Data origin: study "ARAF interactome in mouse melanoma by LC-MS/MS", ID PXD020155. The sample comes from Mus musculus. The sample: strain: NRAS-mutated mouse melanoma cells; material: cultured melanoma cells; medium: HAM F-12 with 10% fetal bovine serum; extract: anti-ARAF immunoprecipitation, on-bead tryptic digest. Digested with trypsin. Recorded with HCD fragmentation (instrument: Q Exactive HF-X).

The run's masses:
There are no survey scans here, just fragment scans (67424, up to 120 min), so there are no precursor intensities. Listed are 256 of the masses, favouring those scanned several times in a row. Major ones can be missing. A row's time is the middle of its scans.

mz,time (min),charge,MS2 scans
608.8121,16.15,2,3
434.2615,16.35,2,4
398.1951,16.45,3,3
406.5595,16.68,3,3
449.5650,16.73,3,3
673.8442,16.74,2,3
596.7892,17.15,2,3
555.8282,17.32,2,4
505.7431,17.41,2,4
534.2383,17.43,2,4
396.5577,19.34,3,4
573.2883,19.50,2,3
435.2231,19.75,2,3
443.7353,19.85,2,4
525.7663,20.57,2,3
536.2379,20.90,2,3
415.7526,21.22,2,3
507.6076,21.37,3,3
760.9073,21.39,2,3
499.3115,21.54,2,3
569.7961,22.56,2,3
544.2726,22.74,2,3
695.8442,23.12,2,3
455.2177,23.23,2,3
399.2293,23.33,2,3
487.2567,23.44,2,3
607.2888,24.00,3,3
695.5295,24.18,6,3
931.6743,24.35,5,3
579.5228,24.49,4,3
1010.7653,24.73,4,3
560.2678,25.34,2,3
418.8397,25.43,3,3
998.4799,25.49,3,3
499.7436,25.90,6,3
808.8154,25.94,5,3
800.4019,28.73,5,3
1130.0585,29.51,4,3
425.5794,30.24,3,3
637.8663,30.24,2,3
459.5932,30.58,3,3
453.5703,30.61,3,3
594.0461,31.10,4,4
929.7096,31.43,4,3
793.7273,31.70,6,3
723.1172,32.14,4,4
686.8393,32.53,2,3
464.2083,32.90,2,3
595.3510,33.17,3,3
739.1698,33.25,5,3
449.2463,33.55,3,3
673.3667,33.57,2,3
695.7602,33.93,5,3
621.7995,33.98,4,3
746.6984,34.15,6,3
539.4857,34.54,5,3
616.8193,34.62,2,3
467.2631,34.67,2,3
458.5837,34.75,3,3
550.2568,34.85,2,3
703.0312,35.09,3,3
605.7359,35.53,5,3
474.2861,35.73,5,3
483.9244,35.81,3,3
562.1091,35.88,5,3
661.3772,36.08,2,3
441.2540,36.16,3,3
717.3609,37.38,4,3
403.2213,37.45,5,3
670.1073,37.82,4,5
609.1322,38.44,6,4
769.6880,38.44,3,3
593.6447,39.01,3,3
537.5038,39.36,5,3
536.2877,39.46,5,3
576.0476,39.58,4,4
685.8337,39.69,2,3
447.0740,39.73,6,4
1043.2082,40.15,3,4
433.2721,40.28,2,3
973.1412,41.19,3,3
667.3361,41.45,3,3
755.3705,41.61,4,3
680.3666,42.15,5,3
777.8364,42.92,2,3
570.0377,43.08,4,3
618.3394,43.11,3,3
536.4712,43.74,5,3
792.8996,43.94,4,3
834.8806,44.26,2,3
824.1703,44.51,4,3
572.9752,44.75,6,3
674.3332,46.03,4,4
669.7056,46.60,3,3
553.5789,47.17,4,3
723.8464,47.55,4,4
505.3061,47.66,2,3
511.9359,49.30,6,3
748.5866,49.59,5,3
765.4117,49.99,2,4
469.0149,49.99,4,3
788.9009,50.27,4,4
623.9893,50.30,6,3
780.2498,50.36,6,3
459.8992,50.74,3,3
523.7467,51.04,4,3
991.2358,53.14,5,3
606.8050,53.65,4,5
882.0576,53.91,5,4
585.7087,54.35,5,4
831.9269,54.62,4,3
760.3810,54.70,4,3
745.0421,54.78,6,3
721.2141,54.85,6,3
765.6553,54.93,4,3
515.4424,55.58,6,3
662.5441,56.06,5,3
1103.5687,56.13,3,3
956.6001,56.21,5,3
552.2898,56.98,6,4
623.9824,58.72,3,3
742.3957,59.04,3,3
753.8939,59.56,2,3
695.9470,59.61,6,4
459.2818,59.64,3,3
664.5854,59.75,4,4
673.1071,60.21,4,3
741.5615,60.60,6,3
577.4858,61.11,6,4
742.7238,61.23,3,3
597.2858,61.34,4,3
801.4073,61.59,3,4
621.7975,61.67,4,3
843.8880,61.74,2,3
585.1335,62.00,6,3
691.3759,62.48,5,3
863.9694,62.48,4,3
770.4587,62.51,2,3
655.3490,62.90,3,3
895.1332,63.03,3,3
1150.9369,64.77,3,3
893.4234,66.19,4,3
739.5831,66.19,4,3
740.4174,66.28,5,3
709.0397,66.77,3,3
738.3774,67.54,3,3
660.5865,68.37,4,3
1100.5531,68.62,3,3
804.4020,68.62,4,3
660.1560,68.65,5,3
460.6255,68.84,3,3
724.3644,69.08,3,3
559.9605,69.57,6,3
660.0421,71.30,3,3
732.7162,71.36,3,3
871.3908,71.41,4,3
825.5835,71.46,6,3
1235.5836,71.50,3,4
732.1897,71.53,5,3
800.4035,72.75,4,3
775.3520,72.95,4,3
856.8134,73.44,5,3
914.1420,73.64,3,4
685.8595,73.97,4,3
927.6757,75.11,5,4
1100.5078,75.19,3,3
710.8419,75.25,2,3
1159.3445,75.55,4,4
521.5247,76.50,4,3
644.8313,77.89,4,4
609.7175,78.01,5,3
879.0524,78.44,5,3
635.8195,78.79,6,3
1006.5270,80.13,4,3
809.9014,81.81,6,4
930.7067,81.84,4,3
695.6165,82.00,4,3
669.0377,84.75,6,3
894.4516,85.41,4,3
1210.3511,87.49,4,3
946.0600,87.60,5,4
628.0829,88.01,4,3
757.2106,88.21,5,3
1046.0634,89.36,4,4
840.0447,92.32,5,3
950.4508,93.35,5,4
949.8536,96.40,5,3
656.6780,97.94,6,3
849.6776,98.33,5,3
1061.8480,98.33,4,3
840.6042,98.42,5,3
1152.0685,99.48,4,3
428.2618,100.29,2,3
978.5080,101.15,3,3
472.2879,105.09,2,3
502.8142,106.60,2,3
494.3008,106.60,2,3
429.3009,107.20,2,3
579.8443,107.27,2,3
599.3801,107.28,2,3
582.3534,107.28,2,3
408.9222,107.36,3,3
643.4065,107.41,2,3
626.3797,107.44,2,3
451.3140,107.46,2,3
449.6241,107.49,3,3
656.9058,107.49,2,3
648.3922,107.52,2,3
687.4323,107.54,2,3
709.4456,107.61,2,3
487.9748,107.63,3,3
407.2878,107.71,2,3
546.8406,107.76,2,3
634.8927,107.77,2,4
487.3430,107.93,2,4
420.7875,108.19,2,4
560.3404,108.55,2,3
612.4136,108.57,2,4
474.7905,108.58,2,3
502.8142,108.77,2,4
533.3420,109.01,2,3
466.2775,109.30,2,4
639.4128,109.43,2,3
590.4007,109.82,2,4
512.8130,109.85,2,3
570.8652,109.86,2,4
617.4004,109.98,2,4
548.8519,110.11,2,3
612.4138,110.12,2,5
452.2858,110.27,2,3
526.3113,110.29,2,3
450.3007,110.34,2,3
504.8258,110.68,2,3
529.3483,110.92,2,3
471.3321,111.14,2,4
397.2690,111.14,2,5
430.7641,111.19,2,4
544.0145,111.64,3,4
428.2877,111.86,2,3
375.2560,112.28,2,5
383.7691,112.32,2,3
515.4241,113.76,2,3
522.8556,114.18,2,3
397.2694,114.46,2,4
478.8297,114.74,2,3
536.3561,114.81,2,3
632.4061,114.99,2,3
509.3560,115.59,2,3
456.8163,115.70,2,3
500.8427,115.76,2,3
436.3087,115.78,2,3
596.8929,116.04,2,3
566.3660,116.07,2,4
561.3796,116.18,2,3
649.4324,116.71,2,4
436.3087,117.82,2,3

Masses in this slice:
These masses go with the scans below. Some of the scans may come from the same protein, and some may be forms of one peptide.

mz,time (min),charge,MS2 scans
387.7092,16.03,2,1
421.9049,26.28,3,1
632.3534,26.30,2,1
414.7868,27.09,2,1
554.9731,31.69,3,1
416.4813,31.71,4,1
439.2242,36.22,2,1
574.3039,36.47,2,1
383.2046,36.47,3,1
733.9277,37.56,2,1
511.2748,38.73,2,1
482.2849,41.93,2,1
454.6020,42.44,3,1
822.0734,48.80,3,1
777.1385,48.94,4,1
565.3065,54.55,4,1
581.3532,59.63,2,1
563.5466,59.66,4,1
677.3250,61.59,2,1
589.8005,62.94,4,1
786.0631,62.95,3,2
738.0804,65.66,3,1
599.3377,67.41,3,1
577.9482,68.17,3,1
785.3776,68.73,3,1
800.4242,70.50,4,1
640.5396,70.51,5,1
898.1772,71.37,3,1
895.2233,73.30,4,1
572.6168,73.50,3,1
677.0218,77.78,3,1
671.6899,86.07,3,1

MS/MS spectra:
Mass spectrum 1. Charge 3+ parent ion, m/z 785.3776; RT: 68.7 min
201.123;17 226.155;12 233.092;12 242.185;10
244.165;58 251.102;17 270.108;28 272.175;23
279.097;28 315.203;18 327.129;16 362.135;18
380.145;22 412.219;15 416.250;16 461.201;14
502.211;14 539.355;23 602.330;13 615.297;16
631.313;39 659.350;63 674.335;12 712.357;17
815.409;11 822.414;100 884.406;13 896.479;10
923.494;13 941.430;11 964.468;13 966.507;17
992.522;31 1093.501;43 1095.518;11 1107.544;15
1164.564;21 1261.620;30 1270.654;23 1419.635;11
Candidate peptides:
* YDTVLKDEEPGDGLYGWTAPK [99%]
Source protein: G patch domain-containing protein 1 (Gpatch1, Q9DBM1)
Assignments: y2 244.17, y3 315.20, y4 416.25, y5 602.33, y6 659.35, y7 822.41, y9 992.52, y10 1107.54, y11 1164.56, y12 1261.62, y12 2+ 631.31, b2 279.10, b3 380.15, b8 964.47, b9 1093.50, b13 1419.64, y2-H2O 226.16, b3-H2O 362.14, b4-H2O 461.20, a2 251.10, internal-TV 201.12, internal-LK 242.19, internal-PGD 270.11, internal-PGDG 327.13, internal-KDEE 502.21

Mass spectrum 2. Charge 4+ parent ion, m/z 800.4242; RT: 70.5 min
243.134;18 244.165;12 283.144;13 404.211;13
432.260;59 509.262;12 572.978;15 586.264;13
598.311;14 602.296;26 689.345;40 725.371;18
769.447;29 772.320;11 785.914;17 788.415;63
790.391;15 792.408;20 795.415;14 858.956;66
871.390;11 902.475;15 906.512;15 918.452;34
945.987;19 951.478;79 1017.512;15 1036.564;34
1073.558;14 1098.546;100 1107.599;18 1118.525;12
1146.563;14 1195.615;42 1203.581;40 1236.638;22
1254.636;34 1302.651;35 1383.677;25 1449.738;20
Candidate peptides:
* LEGEIKVPDVDISSPGINVEAPDIHMKAPK [90%]
Source protein: AHNAK nucleoprotein (Ahnak, E9Q616)
Assignments: y2 244.17, y9 1036.56, y10 1107.60, y11 1236.64, y13 1449.74, y13 2+ 725.37, y16 2+ 858.96, y16 3+ 572.98, y17 2+ 902.48, y18 2+ 945.99, b2 243.13, b7 769.45, b11 1195.62, b11 2+ 598.31, b21-NH3 2+ 1073.56
Probably co-isolated: KGFVPNM(ox)QVEGVFYVNDALEK, charge 3, m/z 800.73; its peaks: b4 432.26, y6 689.35, y7 788.42, b7 790.39, b8 918.45, y8 951.48, b9 1017.51, y9 1098.55, b10 1146.56, b11 1203.58, y11 1254.64, b12 1302.65, y12 1383.68

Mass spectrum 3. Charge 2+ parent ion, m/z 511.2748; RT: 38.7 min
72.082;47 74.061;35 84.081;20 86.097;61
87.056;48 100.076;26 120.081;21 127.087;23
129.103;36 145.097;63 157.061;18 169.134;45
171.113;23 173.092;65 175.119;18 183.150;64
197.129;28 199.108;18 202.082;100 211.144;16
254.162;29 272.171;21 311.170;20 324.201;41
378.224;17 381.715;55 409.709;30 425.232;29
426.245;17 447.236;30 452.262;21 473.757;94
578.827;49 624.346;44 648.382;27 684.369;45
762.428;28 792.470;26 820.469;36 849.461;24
Candidate peptides:
* SPVQPPSGPR [60%]
Source protein: Uncharacterized protein (Gm9905, Q8BJU4), if the peptide is right
Assignments: y1 175.12, y2 272.17, y2-H2O 254.16, V immonium 72.08

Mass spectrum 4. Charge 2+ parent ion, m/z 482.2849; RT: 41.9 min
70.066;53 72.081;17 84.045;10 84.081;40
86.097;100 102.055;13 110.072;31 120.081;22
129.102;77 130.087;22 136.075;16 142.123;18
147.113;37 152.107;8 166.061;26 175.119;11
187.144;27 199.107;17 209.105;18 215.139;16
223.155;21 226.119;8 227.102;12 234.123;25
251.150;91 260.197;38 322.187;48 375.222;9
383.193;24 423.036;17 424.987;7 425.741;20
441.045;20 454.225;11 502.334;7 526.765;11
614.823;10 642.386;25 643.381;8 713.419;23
Candidate peptides:
* LHAPGLDLK [99%]
Source protein: AHNAK nucleoprotein (Ahnak, E9Q616)
Assignments: y1 147.11, y2 260.20, y3 375.22, y6 642.39, y7 713.42, y8 2+ 425.74, b2 251.15, b3 322.19, y1-H2O 129.10, y1-NH3 130.09, a2 223.16, internal-HA 209.11, internal-APG 226.12, internal-PGLD 383.19, P immonium 70.07, K-NH3 immonium 84.08, L/I immonium 86.10, H immonium 110.07

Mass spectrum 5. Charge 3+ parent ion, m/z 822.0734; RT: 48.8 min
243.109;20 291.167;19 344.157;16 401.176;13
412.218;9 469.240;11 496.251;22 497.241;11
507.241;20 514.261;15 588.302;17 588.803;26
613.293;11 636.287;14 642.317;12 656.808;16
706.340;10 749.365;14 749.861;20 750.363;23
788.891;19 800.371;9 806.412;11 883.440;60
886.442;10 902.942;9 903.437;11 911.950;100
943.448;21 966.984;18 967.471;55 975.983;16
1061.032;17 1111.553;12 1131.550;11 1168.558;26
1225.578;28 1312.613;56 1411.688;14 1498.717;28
Candidate peptides:
* GGQTGLQGPGLSVSGPQGHLESESGK [99%]
Source protein: AHNAK nucleoprotein (Ahnak, E9Q616)
Assignments: y3 291.17, y5 507.24, y6 636.29, y7 749.37, y9 943.45, y11 1168.56, y12 1225.58, y12 2+ 613.29, y13 1312.61, y13 2+ 656.81, y14 1411.69, y14 2+ 706.34, y15 1498.72, y15 2+ 749.86, y16 2+ 806.41, y18 2+ 883.44, y19 2+ 911.95, y20 2+ 975.98, y22 2+ 1061.03, y23 2+ 1111.55, b3 243.11, b4 344.16, b5 401.18, b6 514.26, b7 642.32, y19-H2O 2+ 902.94, y19-NH3 2+ 903.44, y20-H2O 2+ 966.98, y20-NH3 2+ 967.47, b6-H2O 496.25, b6-NH3 497.24, y15 2+ isotope 750.36

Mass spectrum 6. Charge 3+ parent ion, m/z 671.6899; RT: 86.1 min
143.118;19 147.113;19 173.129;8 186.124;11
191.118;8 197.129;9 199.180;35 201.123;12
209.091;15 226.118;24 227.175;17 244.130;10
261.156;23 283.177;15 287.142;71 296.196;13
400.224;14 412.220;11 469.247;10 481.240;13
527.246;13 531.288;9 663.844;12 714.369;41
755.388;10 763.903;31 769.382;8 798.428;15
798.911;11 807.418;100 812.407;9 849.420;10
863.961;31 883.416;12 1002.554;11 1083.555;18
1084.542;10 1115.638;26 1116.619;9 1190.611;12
Candidate peptides:
* (ac)-MLLSVTSRPGISTFGYNK [99%]
Source protein: RNA-binding motif, single-stranded-interacting protein 2 (Rbms2, Q8VC70)
Assignments: y1 147.11, y2 261.16, y4 481.24, y10 1083.56, y12 2+ 663.84, y13 2+ 714.37, y14 2+ 763.90, y15 2+ 807.42, y16 2+ 863.96, b2 287.14, b3 400.22, y2-NH3 244.13, y14-NH3 2+ 755.39, y15-NH3 2+ 798.91, b4-H2O 469.25, internal-LS-CO 173.13, internal-LL-CO 199.18, internal-LS 201.12, internal-LL 227.18

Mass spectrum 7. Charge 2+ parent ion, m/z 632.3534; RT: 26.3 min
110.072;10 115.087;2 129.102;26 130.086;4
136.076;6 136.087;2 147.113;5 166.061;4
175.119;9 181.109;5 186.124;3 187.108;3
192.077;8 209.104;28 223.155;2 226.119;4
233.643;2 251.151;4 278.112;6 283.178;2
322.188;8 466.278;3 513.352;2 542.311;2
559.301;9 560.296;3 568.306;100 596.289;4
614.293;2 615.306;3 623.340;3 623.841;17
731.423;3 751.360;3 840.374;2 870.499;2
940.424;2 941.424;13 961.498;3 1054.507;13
Candidate peptides:
* YNVRSMPIRK [99%]
Source protein: Large ribosomal subunit protein uL24 (Rpl26, P61255)
Assignments: y1 147.11, y4 513.35, y6 731.42, b2 278.11, b6 751.36, b8 961.50, b9 2+ 559.30, y1-H2O 129.10, y1-NH3 130.09, y7-NH3 870.50, y9-NH3 2+ 542.31, precursor-H2O 2+ 623.34, precursor-NH3 2+ 623.84, Y immonium 136.08

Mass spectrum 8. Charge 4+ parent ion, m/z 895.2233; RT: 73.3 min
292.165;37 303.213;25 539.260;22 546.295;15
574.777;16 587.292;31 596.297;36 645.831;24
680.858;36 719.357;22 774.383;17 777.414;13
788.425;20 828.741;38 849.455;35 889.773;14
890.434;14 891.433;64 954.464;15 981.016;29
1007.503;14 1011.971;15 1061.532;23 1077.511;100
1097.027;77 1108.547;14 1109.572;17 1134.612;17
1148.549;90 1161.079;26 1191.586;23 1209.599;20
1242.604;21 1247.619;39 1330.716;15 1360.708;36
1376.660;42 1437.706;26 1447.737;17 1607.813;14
Candidate peptides:
* GSGLGLHGAVPDIGVKGPSFNVASPESDFGVSLKGPK [60%]
Source protein: AHNAK nucleoprotein (Ahnak, E9Q616), if the peptide is right
Assignments: y11 1134.61, y13 1360.71, y13 2+ 680.86, y14 1447.74, b10 849.46, b12 1061.53, b15 1330.72, b21 2+ 981.02, b24 2+ 1109.57
Probably co-isolated: TVYKGLDTETTVEVAWCELQDRK, charge 3, m/z 895.45; its peaks: y2 303.21, y4 546.30, b7 777.41, y6 788.43, y7 891.43, b9 1007.50, y8 1077.51, b10 1108.55, y9 1148.55, b11 1209.60, y10 1247.62, y11 1376.66, b13 1437.71, b15 1607.81

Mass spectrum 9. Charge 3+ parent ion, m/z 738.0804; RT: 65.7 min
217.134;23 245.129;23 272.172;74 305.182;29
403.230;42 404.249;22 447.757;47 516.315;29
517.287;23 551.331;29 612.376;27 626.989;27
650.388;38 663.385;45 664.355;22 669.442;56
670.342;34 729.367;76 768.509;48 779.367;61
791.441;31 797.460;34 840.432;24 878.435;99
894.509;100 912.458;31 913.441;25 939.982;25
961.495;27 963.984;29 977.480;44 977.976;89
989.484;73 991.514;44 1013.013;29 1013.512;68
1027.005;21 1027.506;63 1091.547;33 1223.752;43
Candidate peptides:
* RFNVPDPYPGSTLVGLPRVK [90%]
Source protein: G patch domain-containing protein 1 (Gpatch1, Q9DBM1)
Assignments: y6 669.44, y7 768.51, y12 1223.75, y12 2+ 612.38, b4 517.29, b6 729.37, b8 989.48, y15-NH3 2+ 791.44, a8 961.50
Probably co-isolated: LGEHNIDVLEGNEQFINAAK, charge 3, m/z 737.70; its peaks: y4 403.23, y5 516.32, y6 663.39, b7 779.37, b8 878.44, b9 991.51, y10 1091.55

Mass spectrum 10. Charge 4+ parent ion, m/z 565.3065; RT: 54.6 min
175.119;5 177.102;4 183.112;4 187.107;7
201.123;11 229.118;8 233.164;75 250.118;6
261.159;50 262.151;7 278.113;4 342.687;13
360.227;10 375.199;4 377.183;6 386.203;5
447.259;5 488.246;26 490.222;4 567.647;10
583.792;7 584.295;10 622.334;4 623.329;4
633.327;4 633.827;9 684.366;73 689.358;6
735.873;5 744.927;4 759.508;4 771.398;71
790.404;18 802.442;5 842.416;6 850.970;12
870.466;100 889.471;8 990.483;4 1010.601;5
Candidate peptides:
* LDIDTPDIDIHGPEGKLKGPK [90%]
Source protein: AHNAK nucleoprotein (Ahnak, E9Q616)
Assignments: y10 1010.60, y14 2+ 744.93, y15 2+ 802.44, y16 2+ 850.97, y16 3+ 567.65, b2 229.12, a2 201.12
Probably co-isolated: VAGHSLGYGFVNYVTAKDAER, charge 4, m/z 564.29; its peaks: y1 175.12, y3 375.20, y4 490.22, b7 622.33, y6 689.36, y7 790.40, b9 842.42, y8 889.47

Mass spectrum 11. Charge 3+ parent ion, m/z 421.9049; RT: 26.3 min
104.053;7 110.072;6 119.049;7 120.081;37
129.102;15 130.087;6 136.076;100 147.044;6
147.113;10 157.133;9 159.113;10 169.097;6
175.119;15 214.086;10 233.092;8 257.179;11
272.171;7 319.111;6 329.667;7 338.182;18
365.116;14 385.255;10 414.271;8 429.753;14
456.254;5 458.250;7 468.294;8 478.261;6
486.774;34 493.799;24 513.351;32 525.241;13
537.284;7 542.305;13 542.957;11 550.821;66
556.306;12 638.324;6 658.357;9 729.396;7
Candidate peptides:
* YNVRSMPIRK [90%]
Source protein: Large ribosomal subunit protein uL24 (Rpl26, P61255)
Assignments: y1 147.11, y4 513.35, y4 2+ 257.18, y8 2+ 493.80, y9 2+ 550.82, y1-H2O 129.10, y1-NH3 130.09, y9-NH3 2+ 542.31, M immonium 104.05, Y immonium 136.08

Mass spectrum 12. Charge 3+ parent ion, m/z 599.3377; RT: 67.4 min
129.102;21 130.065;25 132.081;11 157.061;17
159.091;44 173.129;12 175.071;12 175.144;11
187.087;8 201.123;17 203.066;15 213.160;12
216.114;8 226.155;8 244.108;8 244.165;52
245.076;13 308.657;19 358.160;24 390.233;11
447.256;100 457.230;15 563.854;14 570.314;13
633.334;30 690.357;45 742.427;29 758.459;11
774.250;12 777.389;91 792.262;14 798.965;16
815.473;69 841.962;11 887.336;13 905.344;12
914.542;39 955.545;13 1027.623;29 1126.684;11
Candidate peptides:
* LSGPNLKMPSLEVSVPK [90%]
Source protein: AHNAK nucleoprotein (Ahnak, E9Q616)
Assignments: y2 244.17, y9 955.55, y16 2+ 841.96, b2 201.12, y1-H2O 129.10, y2-H2O 226.16, a2 173.13

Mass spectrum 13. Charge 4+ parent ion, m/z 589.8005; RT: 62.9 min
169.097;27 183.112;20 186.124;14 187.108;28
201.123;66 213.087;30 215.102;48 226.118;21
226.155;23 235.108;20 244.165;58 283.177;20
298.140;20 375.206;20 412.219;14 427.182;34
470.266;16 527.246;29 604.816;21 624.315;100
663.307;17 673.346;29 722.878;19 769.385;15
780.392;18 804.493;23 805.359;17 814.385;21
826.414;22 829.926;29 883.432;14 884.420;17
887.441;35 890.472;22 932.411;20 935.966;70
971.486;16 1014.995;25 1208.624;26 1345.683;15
Candidate peptides:
* VDISAPDVDVHGPDWHLKMPK [99%]
Source protein: AHNAK nucleoprotein (Ahnak, E9Q616)
Assignments: y2 244.17, y3 375.21, y7 2+ 470.27, y10 1208.62, y10 2+ 604.82, y11 1345.68, y11 2+ 673.35, y12 2+ 722.88, y13 2+ 780.39, y14 2+ 829.93, y15 2+ 887.44, y16 2+ 935.97, y16 3+ 624.32, y17 2+ 971.49, y18 2+ 1015.00, b2 215.10, y2-H2O 226.16, a2 187.11, internal-AP 169.10, internal-IS-H2O 183.11, internal-IS 201.12, internal-PD 213.09, internal-PDVD 427.18, internal-PDVDVH 663.31

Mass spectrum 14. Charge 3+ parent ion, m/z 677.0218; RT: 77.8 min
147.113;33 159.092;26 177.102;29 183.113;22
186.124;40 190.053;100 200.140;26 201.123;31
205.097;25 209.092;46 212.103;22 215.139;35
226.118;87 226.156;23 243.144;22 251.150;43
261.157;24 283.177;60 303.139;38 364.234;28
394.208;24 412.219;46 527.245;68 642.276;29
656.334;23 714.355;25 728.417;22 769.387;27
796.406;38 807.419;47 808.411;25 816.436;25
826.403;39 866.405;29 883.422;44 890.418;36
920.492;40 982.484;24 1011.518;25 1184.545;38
Against scan 6, this peptide measures about 16.00 Da heavier. The peaks in common include scan 6's y1, y2, y13 2+ and y15 2+. Shifted by that mass: scan 6's b2 to 303.14.
Candidate peptides:
* (ac)-M(ox)LLSVTSRPGISTFGYNK [90%]
Source protein: RNA-binding motif, single-stranded-interacting protein 2 (Rbms2, Q8VC70)
Assignments: y1 147.11, y2 261.16, y13 2+ 714.36, y15 2+ 807.42, y17 2+ 920.49, b1 190.05, b2 303.14, y2-H2O 243.14

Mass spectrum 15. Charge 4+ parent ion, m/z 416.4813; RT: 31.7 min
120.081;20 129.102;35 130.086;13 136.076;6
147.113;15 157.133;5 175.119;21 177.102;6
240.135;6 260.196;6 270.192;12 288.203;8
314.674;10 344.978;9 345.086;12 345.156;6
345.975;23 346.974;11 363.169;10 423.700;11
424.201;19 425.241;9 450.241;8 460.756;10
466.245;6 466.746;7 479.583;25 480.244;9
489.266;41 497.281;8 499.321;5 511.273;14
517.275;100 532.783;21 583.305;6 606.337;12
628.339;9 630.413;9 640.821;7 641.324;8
Candidate peptides:
* ILRDTSGASRGVGFAR [99%]
Source protein: RNA-binding motif, single-stranded-interacting protein 2 (Rbms2, Q8VC70)
Assignments: y1 175.12, y4 450.24, y6 606.34, y8 2+ 425.24, y9 2+ 460.76, y10 2+ 489.27, y11 2+ 532.78, y12 2+ 583.31, y13 2+ 640.82, y14 3+ 479.58, y15 3+ 517.28, internal-LR 270.19, F immonium 120.08, y13 2+ isotope 641.32

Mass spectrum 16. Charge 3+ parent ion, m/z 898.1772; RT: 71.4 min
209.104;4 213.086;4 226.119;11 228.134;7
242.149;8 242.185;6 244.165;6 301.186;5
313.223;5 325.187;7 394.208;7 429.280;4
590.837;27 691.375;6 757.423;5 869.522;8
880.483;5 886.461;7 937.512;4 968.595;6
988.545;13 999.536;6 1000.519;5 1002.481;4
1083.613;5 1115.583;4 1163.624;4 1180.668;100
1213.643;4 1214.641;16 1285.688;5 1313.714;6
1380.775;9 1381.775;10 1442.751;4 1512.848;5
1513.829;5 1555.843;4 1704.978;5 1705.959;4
Candidate peptides:
* IKAPSFSVSAPQVSIPDVNVNLKGPK [90%]
Source protein: AHNAK nucleoprotein (Ahnak, E9Q616)
Assignments: y2 244.17, y3 301.19, y4 429.28, y8 869.52, y9 968.60, y10 1083.61, y11 1180.67, y11 2+ 590.84, y13 1380.78, y16 1704.98, b2 242.19, b3 313.22, b10 988.55, b12 1213.64, b15 1512.85, y11-NH3 1163.62, b14-H2O 2+ 691.38, internal-PD 213.09, internal-PQ 226.12, internal-QV 228.13, internal-PQV 325.19, y13 isotope 1381.78

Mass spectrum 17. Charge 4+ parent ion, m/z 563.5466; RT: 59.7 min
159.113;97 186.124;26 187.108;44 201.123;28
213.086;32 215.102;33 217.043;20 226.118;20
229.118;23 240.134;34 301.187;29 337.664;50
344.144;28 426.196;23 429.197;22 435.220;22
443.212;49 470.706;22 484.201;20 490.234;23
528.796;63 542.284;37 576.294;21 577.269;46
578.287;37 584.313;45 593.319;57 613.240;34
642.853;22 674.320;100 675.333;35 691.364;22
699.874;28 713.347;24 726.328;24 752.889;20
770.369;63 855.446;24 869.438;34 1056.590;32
Candidate peptides:
* VDIDVPDVNVEGPDMKVKGPK [90%]
Source protein: AHNAK nucleoprotein (Ahnak, E9Q616)
Assignments: y3 301.19, y10 1056.59, y10 2+ 528.80, y11 2+ 593.32, y12 2+ 642.85, y13 2+ 699.87, y16 2+ 855.45, b2 215.10, b4 443.21, b5 542.28, y11-H2O 2+ 584.31, y13-NH3 2+ 691.36, a2 187.11, internal-DID 344.14, internal-PDVN 426.20

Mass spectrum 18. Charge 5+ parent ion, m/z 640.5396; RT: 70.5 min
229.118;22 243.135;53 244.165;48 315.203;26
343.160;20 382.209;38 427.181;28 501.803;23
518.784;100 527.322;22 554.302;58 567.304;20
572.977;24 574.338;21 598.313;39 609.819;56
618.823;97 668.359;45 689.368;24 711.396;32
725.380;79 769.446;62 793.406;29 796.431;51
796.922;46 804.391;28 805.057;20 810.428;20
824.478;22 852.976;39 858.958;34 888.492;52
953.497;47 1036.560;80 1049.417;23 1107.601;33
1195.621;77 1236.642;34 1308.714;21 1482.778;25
Same neutral mass as scan 2, in a different charge state and at about the same time. Recurring here: scan 2's b11 2+, y2, y9, y10, y11, y13 2+, y16 2+ and y16 3+.
Candidate peptides:
* LEGEIKVPDVDISSPGINVEAPDIHMKAPK [99%]
Source protein: AHNAK nucleoprotein (Ahnak, E9Q616)
Assignments: y2 244.17, y3 315.20, y5 574.34, y6 711.40, y7 824.48, y9 1036.56, y9 2+ 518.78, y10 1107.60, y10 2+ 554.30, y11 1236.64, y11 2+ 618.82, y12 2+ 668.36, y13 2+ 725.38, y15 2+ 810.43, y16 2+ 858.96, y16 3+ 572.98, b2 243.14, b7 769.45, b11 1195.62, b11 2+ 598.31, b12 1308.71, b14 1482.78, y11-H2O 2+ 609.82, b13-H2O 2+ 689.37, internal-DI 229.12, internal-NVE 343.16, internal-PGIN 382.21, internal-PDVD 427.18

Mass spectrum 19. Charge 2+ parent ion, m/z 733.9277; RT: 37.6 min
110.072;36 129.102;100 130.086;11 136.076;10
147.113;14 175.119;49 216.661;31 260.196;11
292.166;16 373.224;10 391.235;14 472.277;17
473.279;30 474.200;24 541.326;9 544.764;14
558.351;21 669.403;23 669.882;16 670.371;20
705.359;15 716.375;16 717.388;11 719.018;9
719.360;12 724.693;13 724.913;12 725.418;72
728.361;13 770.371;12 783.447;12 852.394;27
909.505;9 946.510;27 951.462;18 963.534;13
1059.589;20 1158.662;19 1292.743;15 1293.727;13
Candidate peptides:
* KYVIYIERVQR [99%]
Source protein: Large ribosomal subunit protein uL24 (Rpl26, P61255)
Assignments: y1 175.12, y4 558.35, y7 963.53, y10 2+ 669.88, b2 292.17, b3 391.24, b7 909.51, b10 1292.74, y4-NH3 541.33, y5-NH3 670.37, y6-NH3 783.45, y7-NH3 946.51, y8-NH3 1059.59, y9-NH3 1158.66, b3-H2O 373.22, precursor-H2O 2+ 724.91, precursor-NH3 2+ 725.42, Y immonium 136.08

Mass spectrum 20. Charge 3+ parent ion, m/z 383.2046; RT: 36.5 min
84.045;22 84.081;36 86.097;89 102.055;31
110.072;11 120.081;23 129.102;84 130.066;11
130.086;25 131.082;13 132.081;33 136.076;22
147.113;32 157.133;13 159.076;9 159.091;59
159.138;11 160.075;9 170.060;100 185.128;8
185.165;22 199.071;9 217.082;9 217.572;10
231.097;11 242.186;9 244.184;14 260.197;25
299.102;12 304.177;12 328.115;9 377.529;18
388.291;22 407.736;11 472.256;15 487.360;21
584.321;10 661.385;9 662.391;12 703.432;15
Candidate peptides:
* WEESEVKLK [99%]
Source protein: AHNAK nucleoprotein (Ahnak, E9Q616)
Assignments: y1 147.11, y2 260.20, y3 388.29, y4 487.36, y4 2+ 244.18, y6 703.43, y1-H2O 129.10, y1-NH3 130.09, y2-H2O 242.19, y7-H2O 2+ 407.74, y8-H2O 2+ 472.26, precursor-NH3 3+ 377.53, E-H2O immonium 84.05, K-NH3 immonium 84.08, L/I immonium 86.10, E immonium 102.06, W immonium 159.09

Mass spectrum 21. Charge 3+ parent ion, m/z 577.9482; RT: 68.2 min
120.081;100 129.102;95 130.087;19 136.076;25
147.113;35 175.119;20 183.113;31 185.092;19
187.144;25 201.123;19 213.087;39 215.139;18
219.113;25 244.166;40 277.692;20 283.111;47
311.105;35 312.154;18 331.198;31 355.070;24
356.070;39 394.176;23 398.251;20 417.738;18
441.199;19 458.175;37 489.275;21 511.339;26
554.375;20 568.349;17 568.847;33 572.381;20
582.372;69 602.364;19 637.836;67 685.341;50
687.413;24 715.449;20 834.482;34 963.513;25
Candidate peptides:
* M(ox)YFPDVEFDIKSPK [99%]
Source protein: AHNAK nucleoprotein (Ahnak, E9Q616)
Assignments: y1 147.11, y2 244.17, y3 331.20, y5 572.38, y6 687.41, y7 834.48, y7 2+ 417.74, y8 963.51, y11 2+ 637.84, b2 311.11, b3 458.18, y1-H2O 129.10, y1-NH3 130.09, y5-H2O 554.38, y5-H2O 2+ 277.69, b3-CH4SO 394.18, a2 283.11, internal-SP 185.09, internal-PD 213.09, internal-PDV 312.15, internal-PDVE 441.20, F immonium 120.08, Y immonium 136.08

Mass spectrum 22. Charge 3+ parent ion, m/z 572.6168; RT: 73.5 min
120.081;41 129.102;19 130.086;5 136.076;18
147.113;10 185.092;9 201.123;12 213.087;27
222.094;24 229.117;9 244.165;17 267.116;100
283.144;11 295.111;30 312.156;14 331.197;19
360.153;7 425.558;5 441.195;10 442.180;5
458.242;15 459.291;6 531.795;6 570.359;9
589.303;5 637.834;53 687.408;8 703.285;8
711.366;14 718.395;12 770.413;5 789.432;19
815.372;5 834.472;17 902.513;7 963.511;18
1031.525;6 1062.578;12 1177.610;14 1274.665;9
Compared with scan 21, the neutral mass is about 15.99 Da lighter. Recurring here: scan 21's y1, y2, y3, y6, y7, y8 and y11 2+. Shifted by that mass: scan 21's b2 to 295.11, b3 to 442.18.
Candidate peptides:
* MYFPDVEFDIKSPK [99%]
Source protein: AHNAK nucleoprotein (Ahnak, E9Q616)
Assignments: y1 147.11, y2 244.17, y3 331.20, y4 459.29, y6 687.41, y7 834.47, y8 963.51, y9 1062.58, y9 2+ 531.80, y10 1177.61, y10 2+ 589.30, y11 1274.67, y11 2+ 637.83, y11 3+ 425.56, y12 2+ 711.37, b2 295.11, b3 442.18, y1-H2O 129.10, y1-NH3 130.09, a2 267.12, internal-SP 185.09, internal-VE-CO 201.12, internal-PD 213.09, internal-VE 229.12, internal-PDV 312.16, internal-FPD 360.15, internal-PDVE 441.20, F immonium 120.08, Y immonium 136.08

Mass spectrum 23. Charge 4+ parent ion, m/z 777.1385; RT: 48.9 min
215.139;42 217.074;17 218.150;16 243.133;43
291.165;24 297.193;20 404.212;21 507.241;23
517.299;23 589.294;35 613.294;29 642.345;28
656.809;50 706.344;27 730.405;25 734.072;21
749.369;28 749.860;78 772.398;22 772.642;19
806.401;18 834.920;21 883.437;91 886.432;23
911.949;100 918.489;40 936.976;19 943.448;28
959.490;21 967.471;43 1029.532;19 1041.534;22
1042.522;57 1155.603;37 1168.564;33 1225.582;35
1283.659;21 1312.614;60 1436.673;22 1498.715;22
Relative to scan 5, the neutral mass is about 641.33 Da heavier. Recurring here: scan 5's y13, y13 2+, y14 2+, y15, y15 2+, y16 2+, y18 2+ and y19 2+. Moved by the same mass: scan 5's b5 to 1042.52 (b11 here), b6 to 1155.60 (b12 here), b7 to 1283.66 (b13 here).
Candidate peptides:
* IEGDVKGGQTGLQGPGLSVSGPQGHLESESGK [99%]
Source protein: AHNAK nucleoprotein (Ahnak, E9Q616)
Assignments: y3 291.17, y5 507.24, y7 749.37, y8 886.43, y9 943.45, y11 1168.56, y12 1225.58, y12 2+ 613.29, y13 1312.61, y13 2+ 656.81, y14 2+ 706.34, y15 1498.72, y15 2+ 749.86, y16 2+ 806.40, y17 2+ 834.92, y18 2+ 883.44, y18 3+ 589.29, y19 2+ 911.95, b2 243.13, b6 642.35, b11 1042.52, b12 1155.60, b13 1283.66, a2 215.14, precursor-H2O 4+ 772.64

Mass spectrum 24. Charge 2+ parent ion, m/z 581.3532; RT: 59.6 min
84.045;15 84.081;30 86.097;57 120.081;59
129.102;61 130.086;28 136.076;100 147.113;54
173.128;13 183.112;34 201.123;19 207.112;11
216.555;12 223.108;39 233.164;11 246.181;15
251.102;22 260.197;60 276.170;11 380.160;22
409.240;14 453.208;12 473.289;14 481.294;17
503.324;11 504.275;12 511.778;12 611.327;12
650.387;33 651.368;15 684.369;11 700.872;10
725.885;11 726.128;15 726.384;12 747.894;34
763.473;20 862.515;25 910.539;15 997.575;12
Candidate peptides:
* LSVGFELLRK [90%]
Source protein: G patch domain-containing protein 1 (Gpatch1, Q9DBM1)
Assignments: y1 147.11, y7 862.52, y8 2+ 481.29, b2 201.12, y1-H2O 129.10, y1-NH3 130.09, b2-H2O 183.11, b9-H2O 997.58, a2 173.13, E-H2O immonium 84.05, K-NH3 immonium 84.08, L/I immonium 86.10, F immonium 120.08

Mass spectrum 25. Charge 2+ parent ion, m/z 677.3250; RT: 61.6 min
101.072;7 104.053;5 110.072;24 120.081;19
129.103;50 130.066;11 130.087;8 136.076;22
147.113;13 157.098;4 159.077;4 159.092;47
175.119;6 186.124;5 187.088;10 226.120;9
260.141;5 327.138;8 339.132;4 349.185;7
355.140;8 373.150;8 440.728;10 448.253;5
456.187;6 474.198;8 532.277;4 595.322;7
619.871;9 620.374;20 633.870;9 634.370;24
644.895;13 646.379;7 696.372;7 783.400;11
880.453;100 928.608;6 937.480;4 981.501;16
Candidate peptides:
* EGWTPSTFVSSR [99%]
Source protein: G patch domain-containing protein 1 (Gpatch1, Q9DBM1)
Assignments: y1 175.12, y3 349.19, y4 448.25, y5 595.32, y6 696.37, y7 783.40, y8 880.45, y8 2+ 440.73, y9 981.50, b3 373.15, b4 474.20, b3-H2O 355.14, b4-H2O 456.19, a2 159.08, internal-PSTFV 532.28, F immonium 120.08, W immonium 159.09

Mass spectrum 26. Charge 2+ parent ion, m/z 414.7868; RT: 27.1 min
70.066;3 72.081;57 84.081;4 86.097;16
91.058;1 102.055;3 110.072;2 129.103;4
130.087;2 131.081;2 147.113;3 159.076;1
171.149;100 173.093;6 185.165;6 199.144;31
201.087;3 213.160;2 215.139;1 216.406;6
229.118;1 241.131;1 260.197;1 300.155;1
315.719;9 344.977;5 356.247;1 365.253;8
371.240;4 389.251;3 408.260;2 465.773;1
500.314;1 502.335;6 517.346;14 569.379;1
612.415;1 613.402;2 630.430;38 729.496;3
Candidate peptides:
* VVITRLK [99%]
Source protein: Large ribosomal subunit protein uL24 (Rpl26, P61255)
Assignments: y1 147.11, y2 260.20, y4 517.35, y5 630.43, y5 2+ 315.72, y6 729.50, y6 2+ 365.25, b2 199.14, b5 569.38, y1-H2O 129.10, y1-NH3 130.09, y4-NH3 500.31, y5-H2O 612.42, y5-NH3 613.40, y6-H2O 2+ 356.25, a2 171.15, internal-VI-CO 185.17, internal-VI 213.16, internal-IT 215.14, internal-ITR 371.24, V immonium 72.08, K-NH3 immonium 84.08, L/I immonium 86.10

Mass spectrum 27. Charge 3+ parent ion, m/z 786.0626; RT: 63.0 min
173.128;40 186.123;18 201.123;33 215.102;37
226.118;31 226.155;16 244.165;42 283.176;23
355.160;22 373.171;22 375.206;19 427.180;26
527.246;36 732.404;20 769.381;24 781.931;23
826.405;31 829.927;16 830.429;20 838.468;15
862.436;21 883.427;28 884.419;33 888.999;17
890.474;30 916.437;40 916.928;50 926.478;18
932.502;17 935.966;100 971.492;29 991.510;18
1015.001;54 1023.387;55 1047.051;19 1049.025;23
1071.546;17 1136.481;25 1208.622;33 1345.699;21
Same neutral mass as scan 13, in a different charge state and at about the same time. Shared peaks include that scan's y2, y3, y10, y11, y14 2+, y16 2+, y17 2+ and y18 2+.
Candidate peptides:
* VDISAPDVDVHGPDWHLKMPK [90%]
Source protein: AHNAK nucleoprotein (Ahnak, E9Q616)
Assignments: y2 244.17, y3 375.21, y10 1208.62, y11 1345.70, y14 2+ 829.93, y16 2+ 935.97, y17 2+ 971.49, y18 2+ 1015.00, y19 2+ 1071.55, b2 215.10, y2-H2O 226.16, internal-PDVD 427.18, y14 2+ isotope 830.43

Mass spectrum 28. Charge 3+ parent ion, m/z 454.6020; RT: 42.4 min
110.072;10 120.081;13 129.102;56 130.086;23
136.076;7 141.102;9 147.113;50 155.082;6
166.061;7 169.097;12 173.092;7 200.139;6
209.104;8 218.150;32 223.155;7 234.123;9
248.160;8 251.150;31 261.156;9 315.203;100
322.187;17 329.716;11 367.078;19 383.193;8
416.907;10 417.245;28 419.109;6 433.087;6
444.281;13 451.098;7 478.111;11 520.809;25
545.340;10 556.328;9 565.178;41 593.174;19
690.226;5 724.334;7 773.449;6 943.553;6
Relative to scan 4, the neutral mass is about 398.23 Da heavier. Shared peaks include scan 4's b2, b3 and y1. Moved by the same mass: that scan's y3 to 773.45 (y8 here).
Candidate peptides:
* LHAPGLDLKGVGGK [99%]
Source protein: AHNAK nucleoprotein (Ahnak, E9Q616)
Assignments: y1 147.11, y3 261.16, y5 417.25, y6 545.34, y7 2+ 329.72, y8 773.45, y10 943.55, y11 2+ 520.81, y12 2+ 556.33, y13 3+ 416.91, b2 251.15, b3 322.19, y1-H2O 129.10, y1-NH3 130.09, a2 223.16, internal-PGLD 383.19, H immonium 110.07

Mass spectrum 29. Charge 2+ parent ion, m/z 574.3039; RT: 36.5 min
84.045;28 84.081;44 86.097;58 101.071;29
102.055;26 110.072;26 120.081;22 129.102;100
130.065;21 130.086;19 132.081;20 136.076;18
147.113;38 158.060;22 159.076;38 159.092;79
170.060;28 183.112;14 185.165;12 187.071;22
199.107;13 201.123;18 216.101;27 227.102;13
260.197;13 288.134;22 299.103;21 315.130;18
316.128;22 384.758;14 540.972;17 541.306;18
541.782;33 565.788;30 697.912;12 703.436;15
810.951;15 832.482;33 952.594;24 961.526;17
Same neutral mass as scan 20, in a different charge state and at about the same time. Shared peaks include scan 20's y1, y2 and y6.
Candidate peptides:
* WEESEVKLK [99%]
Source protein: AHNAK nucleoprotein (Ahnak, E9Q616)
Assignments: y1 147.11, y2 260.20, y6 703.44, y7 832.48, y8 961.53, b2 316.13, y1-H2O 129.10, y1-NH3 130.09, a2 288.13, precursor-NH3 2+ 565.79, E-H2O immonium 84.05, K-NH3 immonium 84.08, L/I immonium 86.10, E immonium 102.06, W immonium 159.09

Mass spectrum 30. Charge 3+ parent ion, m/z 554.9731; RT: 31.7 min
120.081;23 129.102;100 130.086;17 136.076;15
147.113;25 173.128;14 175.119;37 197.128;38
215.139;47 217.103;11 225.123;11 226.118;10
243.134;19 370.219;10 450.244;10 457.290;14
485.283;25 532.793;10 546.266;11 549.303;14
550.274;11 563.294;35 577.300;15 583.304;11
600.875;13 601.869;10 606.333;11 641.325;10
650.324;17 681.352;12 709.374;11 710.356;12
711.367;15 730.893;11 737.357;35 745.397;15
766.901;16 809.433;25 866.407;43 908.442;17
Same neutral mass as scan 15, in a different charge state and at about the same time. Recurring here: scan 15's y1, y4, y6, y11 2+ and y12 2+.
Candidate peptides:
* ILRDTSGASRGVGFAR [90%]
Source protein: RNA-binding motif, single-stranded-interacting protein 2 (Rbms2, Q8VC70)
Assignments: y1 175.12, y4 450.24, y5 549.30, y6 606.33, y11 2+ 532.79, y12 2+ 583.30, b14 2+ 709.37, y7-NH3 745.40, y14-NH3 2+ 710.36, y15-NH3 2+ 766.90, internal-RGVG 370.22, F immonium 120.08

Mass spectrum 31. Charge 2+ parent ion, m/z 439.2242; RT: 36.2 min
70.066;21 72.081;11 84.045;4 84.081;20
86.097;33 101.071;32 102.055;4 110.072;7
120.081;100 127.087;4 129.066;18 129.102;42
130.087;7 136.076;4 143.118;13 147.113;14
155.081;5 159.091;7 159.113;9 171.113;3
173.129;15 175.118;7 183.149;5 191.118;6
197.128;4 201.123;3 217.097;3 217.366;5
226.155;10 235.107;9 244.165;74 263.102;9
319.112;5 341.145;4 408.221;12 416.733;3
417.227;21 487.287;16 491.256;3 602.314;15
Candidate peptides:
* GAFDGSVPK [99%]
Source protein: AHNAK nucleoprotein (Ahnak, E9Q616)
Assignments: y1 147.11, y2 244.17, y5 487.29, y6 602.31, b2 129.07, y1-H2O 129.10, y1-NH3 130.09, y2-H2O 226.16, a2 101.07, internal-VP 197.13, internal-FD-CO 235.11, internal-FD 263.10, P immonium 70.07, V immonium 72.08, K-NH3 immonium 84.08, F immonium 120.08

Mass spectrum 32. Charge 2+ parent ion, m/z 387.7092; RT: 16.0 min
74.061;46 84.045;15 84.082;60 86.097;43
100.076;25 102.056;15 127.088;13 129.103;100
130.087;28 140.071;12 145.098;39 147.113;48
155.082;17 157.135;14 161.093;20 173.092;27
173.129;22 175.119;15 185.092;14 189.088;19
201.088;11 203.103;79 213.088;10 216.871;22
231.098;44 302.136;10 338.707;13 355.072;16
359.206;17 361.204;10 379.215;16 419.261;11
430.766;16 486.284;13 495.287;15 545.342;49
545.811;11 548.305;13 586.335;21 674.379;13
Candidate peptides:
* TSGLGSPR [90%]
Source protein: Pleckstrin homology domain-containing family H member 1 (Plekhh1, Q80TI1)
Assignments: y1 175.12, y3 359.21, y6 586.34, b2 189.09, a1 74.06, a2 161.09, L/I immonium 86.10

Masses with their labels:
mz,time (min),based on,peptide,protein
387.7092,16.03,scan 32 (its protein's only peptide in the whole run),TSGLGSPR,Plekhh1 (rests on one peptide)
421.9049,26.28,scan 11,YNVRSMPIRK,Rpl26
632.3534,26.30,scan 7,YNVRSMPIRK,Rpl26
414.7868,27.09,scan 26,VVITRLK,Rpl26
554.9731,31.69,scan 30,ILRDTSGASRGVGFAR,Rbms2
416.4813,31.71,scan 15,ILRDTSGASRGVGFAR,Rbms2
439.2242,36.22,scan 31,GAFDGSVPK,Ahnak
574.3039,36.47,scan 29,WEESEVKLK,Ahnak
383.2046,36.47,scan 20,WEESEVKLK,Ahnak
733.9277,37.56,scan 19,KYVIYIERVQR,Rpl26
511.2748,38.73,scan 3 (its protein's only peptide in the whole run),SPVQPPSGPR (uncertain),"Uncharacterized protein (Q8BJU4), if the peptide is right (rests on one peptide)"
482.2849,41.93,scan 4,LHAPGLDLK,Ahnak
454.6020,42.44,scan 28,LHAPGLDLKGVGGK,Ahnak
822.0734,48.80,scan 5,GGQTGLQGPGLSVSGPQGHLESESGK,Ahnak
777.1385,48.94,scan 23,IEGDVKGGQTGLQGPGLSVSGPQGHLESESGK,Ahnak
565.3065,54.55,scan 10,LDIDTPDIDIHGPEGKLKGPK,Ahnak
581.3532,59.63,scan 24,LSVGFELLRK,Gpatch1
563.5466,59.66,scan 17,VDIDVPDVNVEGPDMKVKGPK,Ahnak
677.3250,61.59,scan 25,EGWTPSTFVSSR,Gpatch1
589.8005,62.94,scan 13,VDISAPDVDVHGPDWHLKMPK,Ahnak
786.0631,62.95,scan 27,VDISAPDVDVHGPDWHLKMPK,Ahnak
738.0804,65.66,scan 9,RFNVPDPYPGSTLVGLPRVK,Gpatch1
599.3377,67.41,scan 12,LSGPNLKMPSLEVSVPK,Ahnak
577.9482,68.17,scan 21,M(ox)YFPDVEFDIKSPK,Ahnak
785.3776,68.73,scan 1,YDTVLKDEEPGDGLYGWTAPK,Gpatch1
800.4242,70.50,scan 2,LEGEIKVPDVDISSPGINVEAPDIHMKAPK,Ahnak
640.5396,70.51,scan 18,LEGEIKVPDVDISSPGINVEAPDIHMKAPK,Ahnak
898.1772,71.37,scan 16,IKAPSFSVSAPQVSIPDVNVNLKGPK,Ahnak
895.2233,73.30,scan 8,GSGLGLHGAVPDIGVKGPSFNVASPESDFGVSLKGPK (uncertain),"Ahnak, if the peptide is right"
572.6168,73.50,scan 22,MYFPDVEFDIKSPK,Ahnak
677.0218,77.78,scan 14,(ac)-M(ox)LLSVTSRPGISTFGYNK,Rbms2
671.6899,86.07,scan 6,(ac)-MLLSVTSRPGISTFGYNK,Rbms2

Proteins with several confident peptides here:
- Scans 1, 9, 24 and 25: 4 peptides of G patch domain-containing protein 1 (Gpatch1, Q9DBM1). These scans cover residues 69-80, 153-162, 308-328 and 622-641 of its 930 residues.
- Scans 2, 4, 5, 10, 12, 13, 16, 17, 18, 20, 21, 22, 23, 27, 28, 29 and 31: 13 peptides of AHNAK nucleoprotein (Ahnak, E9Q616). These scans cover residues 4338-4358, 4412-4432, 4594-4614, 4643-4651, 4677-4693, 4868-4881, 4893-4922, 4962-4987, 5104-5117, 5397-5428 and 5473-5481 of its 5656 residues. Scan 8 may belong here too.
- Scans 6, 14, 15 and 30: 2 peptides of RNA-binding motif, single-stranded-interacting protein 2 (Rbms2, Q8VC70). These scans cover residues 1-18 and 168-183 of its 383 residues.
- Scans 7, 11, 19 and 26: 3 peptides of Large ribosomal subunit protein uL24 (Rpl26, P61255). These scans cover residues 42-51, 77-87 and 104-110 of its 145 residues.